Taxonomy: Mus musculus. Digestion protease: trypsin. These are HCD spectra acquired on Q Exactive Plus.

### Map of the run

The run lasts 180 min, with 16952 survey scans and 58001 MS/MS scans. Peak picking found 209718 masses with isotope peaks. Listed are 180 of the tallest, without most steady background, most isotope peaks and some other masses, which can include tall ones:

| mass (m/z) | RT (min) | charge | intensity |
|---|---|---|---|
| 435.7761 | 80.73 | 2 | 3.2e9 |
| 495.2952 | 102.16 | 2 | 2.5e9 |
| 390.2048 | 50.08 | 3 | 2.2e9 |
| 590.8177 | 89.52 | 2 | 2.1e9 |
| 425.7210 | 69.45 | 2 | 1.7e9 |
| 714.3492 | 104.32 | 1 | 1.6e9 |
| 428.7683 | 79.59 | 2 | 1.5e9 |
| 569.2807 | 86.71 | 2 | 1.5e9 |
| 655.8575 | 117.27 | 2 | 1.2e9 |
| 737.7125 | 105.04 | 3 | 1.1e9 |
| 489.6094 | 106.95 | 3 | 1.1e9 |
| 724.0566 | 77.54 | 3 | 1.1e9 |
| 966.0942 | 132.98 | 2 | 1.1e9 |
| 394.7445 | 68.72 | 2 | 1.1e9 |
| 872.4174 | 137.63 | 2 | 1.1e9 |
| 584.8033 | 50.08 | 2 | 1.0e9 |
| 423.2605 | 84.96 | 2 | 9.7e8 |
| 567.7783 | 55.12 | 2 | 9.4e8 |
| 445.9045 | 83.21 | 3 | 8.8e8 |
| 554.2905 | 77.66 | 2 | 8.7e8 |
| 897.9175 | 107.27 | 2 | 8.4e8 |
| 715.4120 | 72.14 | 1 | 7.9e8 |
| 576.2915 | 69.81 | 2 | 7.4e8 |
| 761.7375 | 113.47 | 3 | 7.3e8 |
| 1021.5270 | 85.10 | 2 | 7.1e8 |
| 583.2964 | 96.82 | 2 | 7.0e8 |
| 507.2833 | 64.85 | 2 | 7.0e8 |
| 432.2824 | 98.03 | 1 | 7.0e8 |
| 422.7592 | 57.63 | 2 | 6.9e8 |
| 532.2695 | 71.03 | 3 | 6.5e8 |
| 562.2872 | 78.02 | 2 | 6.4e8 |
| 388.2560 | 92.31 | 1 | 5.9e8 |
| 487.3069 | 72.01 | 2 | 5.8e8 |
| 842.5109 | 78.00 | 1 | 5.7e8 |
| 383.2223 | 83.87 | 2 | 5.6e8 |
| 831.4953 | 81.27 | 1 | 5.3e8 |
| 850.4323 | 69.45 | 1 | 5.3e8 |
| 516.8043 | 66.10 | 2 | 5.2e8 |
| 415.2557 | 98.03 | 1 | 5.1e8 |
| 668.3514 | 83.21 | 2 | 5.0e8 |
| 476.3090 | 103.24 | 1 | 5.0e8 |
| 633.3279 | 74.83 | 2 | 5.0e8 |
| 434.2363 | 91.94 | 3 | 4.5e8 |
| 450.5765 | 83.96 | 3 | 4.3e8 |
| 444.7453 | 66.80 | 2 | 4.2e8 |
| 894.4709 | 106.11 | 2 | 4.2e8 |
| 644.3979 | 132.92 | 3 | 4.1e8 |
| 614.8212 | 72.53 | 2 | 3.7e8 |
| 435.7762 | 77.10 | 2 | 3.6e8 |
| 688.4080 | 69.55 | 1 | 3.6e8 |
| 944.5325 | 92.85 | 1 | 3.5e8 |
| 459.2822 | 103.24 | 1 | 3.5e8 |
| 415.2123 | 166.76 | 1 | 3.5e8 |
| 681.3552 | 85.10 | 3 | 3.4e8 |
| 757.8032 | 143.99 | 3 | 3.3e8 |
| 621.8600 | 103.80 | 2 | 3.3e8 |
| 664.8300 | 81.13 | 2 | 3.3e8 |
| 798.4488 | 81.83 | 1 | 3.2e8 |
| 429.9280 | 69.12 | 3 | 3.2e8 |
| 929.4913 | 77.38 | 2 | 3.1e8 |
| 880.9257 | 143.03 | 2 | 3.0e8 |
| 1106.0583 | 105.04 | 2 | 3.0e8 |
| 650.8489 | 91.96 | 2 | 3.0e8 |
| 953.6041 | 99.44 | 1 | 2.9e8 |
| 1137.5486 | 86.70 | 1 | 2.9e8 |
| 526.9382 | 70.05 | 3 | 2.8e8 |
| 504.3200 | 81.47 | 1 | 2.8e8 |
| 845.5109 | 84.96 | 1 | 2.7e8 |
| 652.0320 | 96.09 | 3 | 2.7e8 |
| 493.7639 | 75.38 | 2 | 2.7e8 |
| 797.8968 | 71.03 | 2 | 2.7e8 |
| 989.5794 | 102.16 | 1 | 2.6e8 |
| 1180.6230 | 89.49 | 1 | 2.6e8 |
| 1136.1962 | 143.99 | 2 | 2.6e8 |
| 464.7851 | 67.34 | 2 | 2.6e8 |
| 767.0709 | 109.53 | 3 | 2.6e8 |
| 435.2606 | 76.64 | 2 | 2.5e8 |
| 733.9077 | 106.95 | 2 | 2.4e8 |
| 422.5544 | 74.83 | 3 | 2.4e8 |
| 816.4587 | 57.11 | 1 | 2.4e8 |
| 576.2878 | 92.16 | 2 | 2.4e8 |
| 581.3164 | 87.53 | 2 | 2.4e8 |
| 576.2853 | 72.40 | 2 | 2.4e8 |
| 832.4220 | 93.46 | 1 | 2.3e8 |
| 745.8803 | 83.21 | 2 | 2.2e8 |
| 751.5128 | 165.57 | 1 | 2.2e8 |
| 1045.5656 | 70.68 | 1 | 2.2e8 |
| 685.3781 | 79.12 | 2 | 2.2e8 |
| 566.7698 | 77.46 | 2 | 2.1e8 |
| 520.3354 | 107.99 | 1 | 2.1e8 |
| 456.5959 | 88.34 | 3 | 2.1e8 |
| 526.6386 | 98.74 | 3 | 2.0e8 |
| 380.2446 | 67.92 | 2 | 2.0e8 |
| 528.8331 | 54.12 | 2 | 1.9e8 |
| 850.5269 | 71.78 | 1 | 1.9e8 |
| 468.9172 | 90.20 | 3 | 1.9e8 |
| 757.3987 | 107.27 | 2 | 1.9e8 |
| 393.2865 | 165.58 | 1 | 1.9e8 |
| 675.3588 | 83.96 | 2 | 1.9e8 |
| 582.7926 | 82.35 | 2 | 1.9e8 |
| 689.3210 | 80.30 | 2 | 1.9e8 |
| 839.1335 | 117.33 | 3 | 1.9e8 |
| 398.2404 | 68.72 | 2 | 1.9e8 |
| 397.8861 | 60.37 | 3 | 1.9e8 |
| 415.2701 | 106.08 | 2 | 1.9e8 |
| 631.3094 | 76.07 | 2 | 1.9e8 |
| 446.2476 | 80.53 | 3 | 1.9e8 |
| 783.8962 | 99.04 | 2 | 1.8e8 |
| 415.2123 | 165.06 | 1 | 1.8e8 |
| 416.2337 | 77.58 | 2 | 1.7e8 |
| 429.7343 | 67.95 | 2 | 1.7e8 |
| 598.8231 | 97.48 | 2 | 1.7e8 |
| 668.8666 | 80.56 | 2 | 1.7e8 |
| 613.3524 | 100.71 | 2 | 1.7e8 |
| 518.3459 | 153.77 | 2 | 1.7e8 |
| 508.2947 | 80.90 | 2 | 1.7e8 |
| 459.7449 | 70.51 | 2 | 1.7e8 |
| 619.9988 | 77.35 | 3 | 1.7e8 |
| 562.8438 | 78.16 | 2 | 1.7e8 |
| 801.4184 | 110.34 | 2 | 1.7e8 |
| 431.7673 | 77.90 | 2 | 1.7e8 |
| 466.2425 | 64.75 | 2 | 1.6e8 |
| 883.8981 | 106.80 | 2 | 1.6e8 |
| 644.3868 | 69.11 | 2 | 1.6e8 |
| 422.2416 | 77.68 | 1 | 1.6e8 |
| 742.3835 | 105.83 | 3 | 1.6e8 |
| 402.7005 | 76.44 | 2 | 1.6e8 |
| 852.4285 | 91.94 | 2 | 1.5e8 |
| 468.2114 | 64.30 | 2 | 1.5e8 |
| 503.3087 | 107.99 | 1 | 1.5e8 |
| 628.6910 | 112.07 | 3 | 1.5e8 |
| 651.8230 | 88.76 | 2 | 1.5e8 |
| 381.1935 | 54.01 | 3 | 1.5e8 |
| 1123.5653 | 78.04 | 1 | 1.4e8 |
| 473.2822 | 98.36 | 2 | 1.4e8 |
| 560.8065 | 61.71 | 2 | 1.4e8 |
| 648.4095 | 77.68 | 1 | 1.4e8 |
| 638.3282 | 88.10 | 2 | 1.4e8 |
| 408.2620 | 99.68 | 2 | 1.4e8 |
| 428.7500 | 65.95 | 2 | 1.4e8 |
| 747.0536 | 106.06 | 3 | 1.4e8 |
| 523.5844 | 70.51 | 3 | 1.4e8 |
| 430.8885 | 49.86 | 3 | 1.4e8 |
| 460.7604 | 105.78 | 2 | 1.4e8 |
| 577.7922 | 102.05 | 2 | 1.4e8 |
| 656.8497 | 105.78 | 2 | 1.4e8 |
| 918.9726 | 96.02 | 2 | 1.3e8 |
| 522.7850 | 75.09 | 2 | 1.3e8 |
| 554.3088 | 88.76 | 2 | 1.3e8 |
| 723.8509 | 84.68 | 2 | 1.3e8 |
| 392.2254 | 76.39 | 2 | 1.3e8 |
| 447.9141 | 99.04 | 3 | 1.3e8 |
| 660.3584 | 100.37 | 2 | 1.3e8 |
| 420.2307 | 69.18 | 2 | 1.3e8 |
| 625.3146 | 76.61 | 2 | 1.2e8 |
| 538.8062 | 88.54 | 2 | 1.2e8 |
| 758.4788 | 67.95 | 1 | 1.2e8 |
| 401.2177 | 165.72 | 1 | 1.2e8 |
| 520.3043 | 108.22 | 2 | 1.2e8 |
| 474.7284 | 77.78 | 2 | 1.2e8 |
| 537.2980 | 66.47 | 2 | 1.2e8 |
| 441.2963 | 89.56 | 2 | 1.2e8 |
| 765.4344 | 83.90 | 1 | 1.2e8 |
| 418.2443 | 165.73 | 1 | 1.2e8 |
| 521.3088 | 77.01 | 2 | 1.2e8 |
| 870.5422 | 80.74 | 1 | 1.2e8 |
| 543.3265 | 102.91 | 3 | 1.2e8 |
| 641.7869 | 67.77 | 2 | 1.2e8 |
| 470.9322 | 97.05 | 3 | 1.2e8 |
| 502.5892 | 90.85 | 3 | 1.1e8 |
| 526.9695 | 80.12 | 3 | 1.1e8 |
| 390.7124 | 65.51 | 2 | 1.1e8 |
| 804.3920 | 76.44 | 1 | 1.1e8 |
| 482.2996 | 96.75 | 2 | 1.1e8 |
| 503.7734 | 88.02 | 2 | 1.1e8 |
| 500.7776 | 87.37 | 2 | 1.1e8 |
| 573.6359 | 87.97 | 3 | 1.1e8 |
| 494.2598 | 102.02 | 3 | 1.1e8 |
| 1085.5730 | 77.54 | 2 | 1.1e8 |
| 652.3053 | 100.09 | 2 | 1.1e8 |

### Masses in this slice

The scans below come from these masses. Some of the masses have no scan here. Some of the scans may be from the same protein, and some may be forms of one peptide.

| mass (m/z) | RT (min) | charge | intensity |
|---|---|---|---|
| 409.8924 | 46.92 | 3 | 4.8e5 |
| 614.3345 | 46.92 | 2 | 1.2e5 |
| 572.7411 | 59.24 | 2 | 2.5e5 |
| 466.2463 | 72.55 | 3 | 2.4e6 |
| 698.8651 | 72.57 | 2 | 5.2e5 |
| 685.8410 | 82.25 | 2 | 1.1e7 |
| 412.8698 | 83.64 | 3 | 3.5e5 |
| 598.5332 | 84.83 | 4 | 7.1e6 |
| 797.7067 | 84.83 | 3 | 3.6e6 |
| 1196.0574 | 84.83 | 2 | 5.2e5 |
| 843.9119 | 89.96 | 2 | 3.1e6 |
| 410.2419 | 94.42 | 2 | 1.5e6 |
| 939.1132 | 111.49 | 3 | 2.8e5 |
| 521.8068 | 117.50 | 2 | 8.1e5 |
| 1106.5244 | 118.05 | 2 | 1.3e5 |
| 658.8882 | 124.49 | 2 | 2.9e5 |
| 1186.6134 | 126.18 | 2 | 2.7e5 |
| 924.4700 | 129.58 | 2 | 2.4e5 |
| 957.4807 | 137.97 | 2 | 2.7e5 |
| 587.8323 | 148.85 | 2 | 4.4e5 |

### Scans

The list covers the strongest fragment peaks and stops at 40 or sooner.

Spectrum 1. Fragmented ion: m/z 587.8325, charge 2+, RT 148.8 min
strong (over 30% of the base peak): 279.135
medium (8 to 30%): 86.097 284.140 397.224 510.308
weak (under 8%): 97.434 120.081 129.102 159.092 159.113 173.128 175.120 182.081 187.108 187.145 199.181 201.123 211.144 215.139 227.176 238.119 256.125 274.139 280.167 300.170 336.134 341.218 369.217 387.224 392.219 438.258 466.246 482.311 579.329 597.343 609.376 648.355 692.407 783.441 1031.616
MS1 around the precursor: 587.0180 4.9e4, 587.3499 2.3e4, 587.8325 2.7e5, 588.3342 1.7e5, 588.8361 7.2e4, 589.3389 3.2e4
Shortlist:
1. VSSLPWLLPY [99%]
Ions assigned: 279.135 -> y2; 397.224 -> int LPW; 86.097 -> L/I immonium; 284.140 -> int PW; 510.308 -> int LPWL; 392.219 -> y3; 211.144 -> int LP; 387.224 -> b4; 201.123 -> int SL; 187.108 -> b2; 159.113 -> a2; 369.217 -> b4-H2O; 182.081 -> y1; 783.441 -> b7; 159.092 -> W immonium; 199.181 -> int LL-CO; 274.139 -> b3; 227.176 -> int LL; 300.170 -> int WL; 173.128 -> int SL-CO

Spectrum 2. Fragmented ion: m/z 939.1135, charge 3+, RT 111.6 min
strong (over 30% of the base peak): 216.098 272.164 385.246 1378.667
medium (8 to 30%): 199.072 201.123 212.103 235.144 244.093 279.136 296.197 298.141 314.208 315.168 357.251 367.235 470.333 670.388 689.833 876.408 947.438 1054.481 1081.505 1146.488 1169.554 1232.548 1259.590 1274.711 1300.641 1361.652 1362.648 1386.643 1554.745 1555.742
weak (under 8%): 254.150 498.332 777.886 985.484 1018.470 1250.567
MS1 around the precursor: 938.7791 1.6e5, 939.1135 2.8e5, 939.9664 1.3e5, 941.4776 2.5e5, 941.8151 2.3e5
Shortlist:
1. ATREDEEMLALPAPAEAAAESENLER picked at isotope +2 [60%]
2. something unlisted [40%]
Ions assigned: 1259.590 -> b11; 1555.742 -> y15 isotope; 1554.745 -> y15; 1146.488 -> b10; 1362.648 -> y25-H2O^2+; 1169.554 -> y22-H2O^2+; 876.408 -> y7; 947.438 -> y8; 1386.643 -> y13; 1018.470 -> y9; 777.886 -> y15^2+

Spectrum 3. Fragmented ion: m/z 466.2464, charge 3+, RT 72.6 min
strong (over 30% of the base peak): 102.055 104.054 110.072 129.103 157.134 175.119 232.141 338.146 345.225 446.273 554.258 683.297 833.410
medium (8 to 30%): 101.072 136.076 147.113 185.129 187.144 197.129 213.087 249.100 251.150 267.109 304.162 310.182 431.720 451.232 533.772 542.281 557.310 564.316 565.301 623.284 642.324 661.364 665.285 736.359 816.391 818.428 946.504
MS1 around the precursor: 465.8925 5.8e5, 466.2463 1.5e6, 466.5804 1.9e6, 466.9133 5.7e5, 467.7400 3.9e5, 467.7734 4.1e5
Shortlist:
1. IAEHLGDSQTLGR [99%]
Ions assigned: 446.273 -> y4; 175.119 -> y1; 345.225 -> y3; 110.072 -> H immonium; 338.146 -> int AEH; 232.141 -> y2; 833.410 -> y8; 157.134 -> a2; 102.055 -> E immonium; 267.109 -> int EH; 101.072 -> Q immonium; 451.232 -> b4; 542.281 -> y10^2+; 185.129 -> b2; 816.391 -> y8-NH3; 946.504 -> y9; 249.100 -> int EH-H2O; 251.150 -> int HL; 533.772 -> y10-NH3^2+; 736.359 -> b7; 557.310 -> y5-NH3; 564.316 -> b5; 642.324 -> y12^2+; 661.364 -> y6

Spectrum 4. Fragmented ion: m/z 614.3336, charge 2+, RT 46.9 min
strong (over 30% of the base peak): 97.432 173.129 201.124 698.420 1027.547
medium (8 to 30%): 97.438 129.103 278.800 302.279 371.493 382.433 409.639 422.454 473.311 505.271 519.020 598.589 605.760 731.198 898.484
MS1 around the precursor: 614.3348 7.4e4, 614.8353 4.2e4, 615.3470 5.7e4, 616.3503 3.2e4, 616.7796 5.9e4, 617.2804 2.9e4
Shortlist:
1. TVEAEPQPTKK [90%]
Ions assigned: 173.129 -> a2; 698.420 -> y6; 201.124 -> b2; 1027.547 -> y9; 129.103 -> y1-H2O; 473.311 -> y4; 505.271 -> y9-H2O^2+

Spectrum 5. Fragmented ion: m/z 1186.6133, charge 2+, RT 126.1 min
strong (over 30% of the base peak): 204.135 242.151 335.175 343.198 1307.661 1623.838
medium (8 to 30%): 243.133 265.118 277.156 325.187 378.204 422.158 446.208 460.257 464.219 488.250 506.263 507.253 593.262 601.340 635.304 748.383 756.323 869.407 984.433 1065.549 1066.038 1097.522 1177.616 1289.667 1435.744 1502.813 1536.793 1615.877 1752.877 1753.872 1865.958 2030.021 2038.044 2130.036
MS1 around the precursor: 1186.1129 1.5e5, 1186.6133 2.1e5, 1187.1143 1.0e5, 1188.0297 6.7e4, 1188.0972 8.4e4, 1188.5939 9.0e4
Shortlist: none found

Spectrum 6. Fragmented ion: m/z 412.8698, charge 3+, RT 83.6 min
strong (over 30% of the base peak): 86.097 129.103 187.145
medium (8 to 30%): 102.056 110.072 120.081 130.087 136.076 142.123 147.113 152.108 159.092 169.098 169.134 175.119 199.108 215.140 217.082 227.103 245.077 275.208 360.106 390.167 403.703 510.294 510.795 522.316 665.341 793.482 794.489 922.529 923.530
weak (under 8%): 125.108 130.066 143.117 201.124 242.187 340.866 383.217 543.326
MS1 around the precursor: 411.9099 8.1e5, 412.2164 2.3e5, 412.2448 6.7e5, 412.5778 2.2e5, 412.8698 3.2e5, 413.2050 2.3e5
Shortlist:
1. VDEDIAFHYK [60%]
2. something unlisted [40%]
Ions assigned: 86.097 -> L/I immonium; 129.103 -> y1-H2O; 136.076 -> Y immonium; 147.113 -> y1; 120.081 -> F immonium; 130.087 -> y1-NH3; 110.072 -> H immonium; 665.341 -> y5; 102.056 -> E immonium; 360.106 -> int DED

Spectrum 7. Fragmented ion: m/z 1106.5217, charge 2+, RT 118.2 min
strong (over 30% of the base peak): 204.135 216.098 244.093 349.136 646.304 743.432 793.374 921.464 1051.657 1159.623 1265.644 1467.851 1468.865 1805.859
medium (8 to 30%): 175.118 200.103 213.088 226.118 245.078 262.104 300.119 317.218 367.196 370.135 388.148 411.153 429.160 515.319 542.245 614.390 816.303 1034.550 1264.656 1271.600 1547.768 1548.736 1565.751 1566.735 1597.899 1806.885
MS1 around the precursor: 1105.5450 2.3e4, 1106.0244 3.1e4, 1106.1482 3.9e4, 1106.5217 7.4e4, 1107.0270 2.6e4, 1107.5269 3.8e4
Shortlist:
1. SGSSSPDSEITELKFPSISQD picked at isotope +1 [90%]
Ions assigned: 646.304 -> y6; 349.136 -> y3; 793.374 -> y7; 921.464 -> y8; 244.093 -> y2-H2O; 1805.859 -> y16; 300.119 -> int SPD; 1034.550 -> y9; 1264.656 -> y11; 1565.751 -> b15; 388.148 -> b5-H2O; 542.245 -> int PDSEI; 429.160 -> int PDSE; 262.104 -> y2; 245.078 -> y2-NH3; 816.303 -> b9-H2O

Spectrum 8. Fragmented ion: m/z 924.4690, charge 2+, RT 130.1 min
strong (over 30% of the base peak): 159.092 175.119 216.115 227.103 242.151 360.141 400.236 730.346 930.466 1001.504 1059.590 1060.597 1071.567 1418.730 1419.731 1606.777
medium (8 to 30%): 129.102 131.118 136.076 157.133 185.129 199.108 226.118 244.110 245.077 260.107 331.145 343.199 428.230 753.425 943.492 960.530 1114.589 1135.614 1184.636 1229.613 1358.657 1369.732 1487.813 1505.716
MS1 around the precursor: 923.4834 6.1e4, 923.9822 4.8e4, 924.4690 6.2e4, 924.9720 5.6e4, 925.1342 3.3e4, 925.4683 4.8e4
Shortlist:
1. LQTFEDLASISTYGFR [99%]
Ions assigned: 242.151 -> b2; 1001.504 -> y9; 930.466 -> y8; 175.119 -> y1; 730.346 -> y6; 1606.777 -> y14; 136.076 -> Y immonium; 1229.613 -> y11; 1358.657 -> y12; 1505.716 -> y13; 1114.589 -> y10; 343.199 -> b3

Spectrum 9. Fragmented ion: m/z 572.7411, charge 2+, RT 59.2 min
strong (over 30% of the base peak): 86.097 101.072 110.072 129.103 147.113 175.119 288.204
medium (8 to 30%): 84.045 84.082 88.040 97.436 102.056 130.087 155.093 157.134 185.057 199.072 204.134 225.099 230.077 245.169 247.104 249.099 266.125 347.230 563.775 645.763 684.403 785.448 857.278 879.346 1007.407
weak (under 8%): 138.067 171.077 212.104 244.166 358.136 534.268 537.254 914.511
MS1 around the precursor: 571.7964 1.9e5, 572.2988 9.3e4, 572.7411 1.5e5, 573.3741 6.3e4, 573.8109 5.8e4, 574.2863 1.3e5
Shortlist:
1. HQDDDMDIR [99%]
Ions assigned: 110.072 -> H immonium; 288.204 -> y2; 86.097 -> L/I immonium; 101.072 -> Q immonium; 175.119 -> y1; 879.346 -> y7; 88.040 -> D immonium; 84.045 -> Q-NH3 immonium; 857.278 -> b7; 266.125 -> b2; 1007.407 -> y8; 249.099 -> b2-NH3; 534.268 -> y4

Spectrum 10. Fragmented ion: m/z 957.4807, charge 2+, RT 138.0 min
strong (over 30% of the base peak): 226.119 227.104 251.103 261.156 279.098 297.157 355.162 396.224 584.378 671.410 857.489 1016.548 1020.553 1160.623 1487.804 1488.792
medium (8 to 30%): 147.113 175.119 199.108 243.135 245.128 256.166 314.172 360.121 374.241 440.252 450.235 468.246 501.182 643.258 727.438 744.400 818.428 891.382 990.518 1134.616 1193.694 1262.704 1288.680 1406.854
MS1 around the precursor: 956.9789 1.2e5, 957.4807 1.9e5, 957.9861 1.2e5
Shortlist:
1. DYFPEQIYWSPLLNK picked at isotope +1 [99%]
Ions assigned: 251.103 -> a2; 355.162 -> int PEQ; 279.098 -> b2; 671.410 -> y6; 584.378 -> y5; 1487.804 -> y12; 1020.553 -> y8; 227.104 -> int PE; 261.156 -> y2; 857.489 -> y7; 468.246 -> int PEQI; 199.108 -> int PE-CO; 245.128 -> int FP; 374.241 -> y3; 744.400 -> y12^2+; 147.113 -> y1

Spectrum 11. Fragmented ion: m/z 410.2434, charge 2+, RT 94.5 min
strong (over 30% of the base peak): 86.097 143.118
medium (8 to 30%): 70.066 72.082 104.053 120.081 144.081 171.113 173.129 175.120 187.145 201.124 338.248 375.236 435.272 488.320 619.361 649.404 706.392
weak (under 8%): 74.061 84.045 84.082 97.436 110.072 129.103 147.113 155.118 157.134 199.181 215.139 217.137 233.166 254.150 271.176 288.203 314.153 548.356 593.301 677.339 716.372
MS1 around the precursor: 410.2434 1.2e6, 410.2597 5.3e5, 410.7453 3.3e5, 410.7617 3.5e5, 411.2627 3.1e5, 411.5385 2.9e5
Shortlist:
1. LSMLSIR [95%]
Ions assigned: 86.097 -> L/I immonium; 619.361 -> y5; 706.392 -> y6; 488.320 -> y4; 173.129 -> a2; 104.053 -> M immonium; 375.236 -> y3; 201.124 -> b2; 175.120 -> y1; 314.153 -> b3-H2O; 288.203 -> y2; 271.176 -> y2-NH3

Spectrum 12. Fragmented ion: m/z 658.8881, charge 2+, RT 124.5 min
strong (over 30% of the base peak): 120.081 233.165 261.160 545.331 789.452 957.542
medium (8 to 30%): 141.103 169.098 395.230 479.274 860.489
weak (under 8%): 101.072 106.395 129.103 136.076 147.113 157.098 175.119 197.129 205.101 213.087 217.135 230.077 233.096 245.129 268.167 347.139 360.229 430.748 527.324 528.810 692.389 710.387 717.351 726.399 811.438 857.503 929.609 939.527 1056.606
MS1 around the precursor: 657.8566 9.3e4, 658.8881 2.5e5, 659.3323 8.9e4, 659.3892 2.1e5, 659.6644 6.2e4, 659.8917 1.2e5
Shortlist:
1. FLVPAPFPSLTK [99%]
Ions assigned: 261.160 -> b2; 233.165 -> a2; 957.542 -> y9; 789.452 -> y7; 545.331 -> y5; 120.081 -> F immonium; 169.098 -> int PA; 395.230 -> y7^2+; 141.103 -> int PA-CO; 860.489 -> y8; 479.274 -> y9^2+; 245.129 -> int PF; 1056.606 -> y10; 217.135 -> int PF-CO; 129.103 -> y1-H2O; 360.229 -> b3; 197.129 -> int VP; 147.113 -> y1; 268.167 -> int VPA; 527.324 -> y5-H2O; 939.527 -> y9-H2O; 430.748 -> y8^2+; 528.810 -> y10^2+

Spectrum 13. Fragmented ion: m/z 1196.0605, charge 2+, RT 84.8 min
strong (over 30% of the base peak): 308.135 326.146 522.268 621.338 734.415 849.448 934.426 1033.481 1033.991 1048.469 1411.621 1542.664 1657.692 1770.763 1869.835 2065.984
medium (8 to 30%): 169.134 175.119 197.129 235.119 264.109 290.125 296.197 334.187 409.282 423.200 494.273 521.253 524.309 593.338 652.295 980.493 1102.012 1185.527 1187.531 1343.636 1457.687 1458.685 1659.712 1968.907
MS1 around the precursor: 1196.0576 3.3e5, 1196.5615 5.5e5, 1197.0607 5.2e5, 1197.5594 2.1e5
Shortlist:
1. TSHPVVIDMPEHNPGQMGGTMR [99%]
Ions assigned: 1411.621 -> y13; 326.146 -> b3; 1542.664 -> y14; 1770.763 -> y16; 934.426 -> y9; 621.338 -> b6; 1657.692 -> y15; 849.448 -> b8; 308.135 -> b3-H2O; 522.268 -> b5; 2065.984 -> y19; 1033.991 -> y19^2+ isotope; 1869.835 -> y17; 734.415 -> b7; 1033.481 -> y19^2+; 1048.469 -> y10; 980.493 -> b9; 524.309 -> int PVVID; 296.197 -> int PVV; 1185.527 -> y11; 197.129 -> int PV; 593.338 -> a6; 235.119 -> int HP; 1187.531 -> prec-NH3^2+; 169.134 -> int PV-CO; 1458.685 -> b13 isotope; 1457.687 -> b13; 1968.907 -> y18; 521.253 -> y5; 423.200 -> b4; 175.119 -> y1; 1343.636 -> b12; 1102.012 -> y20^2+; 334.187 -> int HPV; 494.273 -> a5; 409.282 -> int PVVI; 652.295 -> y6

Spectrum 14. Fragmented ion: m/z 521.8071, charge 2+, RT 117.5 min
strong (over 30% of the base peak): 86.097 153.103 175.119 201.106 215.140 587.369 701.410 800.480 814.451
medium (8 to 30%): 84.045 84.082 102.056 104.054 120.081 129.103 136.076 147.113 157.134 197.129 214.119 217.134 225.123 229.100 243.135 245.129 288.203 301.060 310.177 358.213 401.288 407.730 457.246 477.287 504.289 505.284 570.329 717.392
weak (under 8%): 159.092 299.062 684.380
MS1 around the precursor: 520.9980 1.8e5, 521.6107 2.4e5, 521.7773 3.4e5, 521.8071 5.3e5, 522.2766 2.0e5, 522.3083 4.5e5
Shortlist:
1. ELVNWLIR [99%]
Ions assigned: 86.097 -> L/I immonium; 701.410 -> y5; 215.140 -> a2; 800.480 -> y6; 175.119 -> y1; 587.369 -> y4; 401.288 -> y3; 288.203 -> y2; 243.135 -> b2; 102.056 -> a1; 84.045 -> E-H2O immonium; 214.119 -> int VN; 225.123 -> b2-H2O; 159.092 -> W immonium; 684.380 -> y5-NH3

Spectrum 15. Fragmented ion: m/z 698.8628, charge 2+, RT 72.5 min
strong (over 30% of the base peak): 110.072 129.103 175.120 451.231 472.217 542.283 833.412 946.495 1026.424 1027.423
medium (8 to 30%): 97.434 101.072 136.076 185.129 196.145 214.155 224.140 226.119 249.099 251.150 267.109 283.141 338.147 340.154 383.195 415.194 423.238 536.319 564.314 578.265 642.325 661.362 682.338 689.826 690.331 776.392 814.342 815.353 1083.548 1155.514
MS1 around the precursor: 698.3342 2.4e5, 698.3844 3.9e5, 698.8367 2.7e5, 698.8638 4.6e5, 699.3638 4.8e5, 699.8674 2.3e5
Same neutral mass as scan 3, in a different charge state and at about the same time. The peaks in common include scan 3's b4, b5, y1, y6, y8, y9, y10^2+ and y12^2+.
Shortlist:
1. IAEHLGDSQTLGR [99%]
Ions assigned: 833.412 -> y8; 946.495 -> y9; 542.283 -> y10^2+; 110.072 -> H immonium; 451.231 -> b4; 175.120 -> y1; 661.362 -> y6; 564.314 -> b5; 101.072 -> Q immonium; 423.238 -> a4; 185.129 -> b2; 536.319 -> a5; 642.325 -> y12^2+; 1083.548 -> y10; 338.147 -> int AEH; 776.392 -> y7

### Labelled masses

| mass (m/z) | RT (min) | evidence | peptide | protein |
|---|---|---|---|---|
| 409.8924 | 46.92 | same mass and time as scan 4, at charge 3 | TVEAEPQPTKK | Pikfyve |
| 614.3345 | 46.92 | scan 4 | TVEAEPQPTKK | Pikfyve |
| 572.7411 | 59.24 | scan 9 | HQDDDMDIR | Pikfyve |
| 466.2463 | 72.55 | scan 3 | IAEHLGDSQTLGR | Pikfyve |
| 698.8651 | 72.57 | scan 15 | IAEHLGDSQTLGR | Pikfyve |
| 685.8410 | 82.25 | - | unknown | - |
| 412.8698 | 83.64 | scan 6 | VDEDIAFHYK (uncertain) | Six6os1, if the peptide is right |
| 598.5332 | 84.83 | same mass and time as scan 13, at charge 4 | TSHPVVIDMPEHNPGQMGGTMR | Ctps1 |
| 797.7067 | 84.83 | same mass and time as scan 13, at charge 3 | TSHPVVIDMPEHNPGQMGGTMR | Ctps1 |
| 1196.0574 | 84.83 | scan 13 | TSHPVVIDMPEHNPGQMGGTMR | Ctps1 |
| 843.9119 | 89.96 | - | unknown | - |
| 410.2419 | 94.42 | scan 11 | LSMLSIR | Shoc2 |
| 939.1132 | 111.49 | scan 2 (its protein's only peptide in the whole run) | ATREDEEMLALPAPAEAAAESENLER picked at isotope +2 (uncertain) | Mlh1, if the peptide is right (rests on one peptide) |
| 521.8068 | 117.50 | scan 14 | ELVNWLIR | Pikfyve |
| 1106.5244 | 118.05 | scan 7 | SGSSSPDSEITELKFPSISQD picked at isotope +1 | Ctps1 |
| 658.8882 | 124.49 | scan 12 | FLVPAPFPSLTK | Six6os1 |
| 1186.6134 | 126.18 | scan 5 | unknown | - |
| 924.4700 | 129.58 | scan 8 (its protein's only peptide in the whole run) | LQTFEDLASISTYGFR | Mlh1 (rests on one peptide) |
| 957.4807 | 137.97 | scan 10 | DYFPEQIYWSPLLNK picked at isotope +1 | Pikfyve |
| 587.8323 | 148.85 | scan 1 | VSSLPWLLPY | Iah1 |

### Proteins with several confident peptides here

- Scans 3, 4, 9, 10, 14 and 15: 5 peptides of 1-phosphatidylinositol 3-phosphate 5-kinase (Pikfyve, Q9Z1T6). These scans cover residues 389-396, 654-662, 1078-1092, 1137-1149 and 1728-1738 of its 2097 residues.
- Scans 7 and 13: 2 peptides of CTP synthase 1 (Ctps1, P70698). These scans cover residues 428-449 and 571-591 of its 591 residues.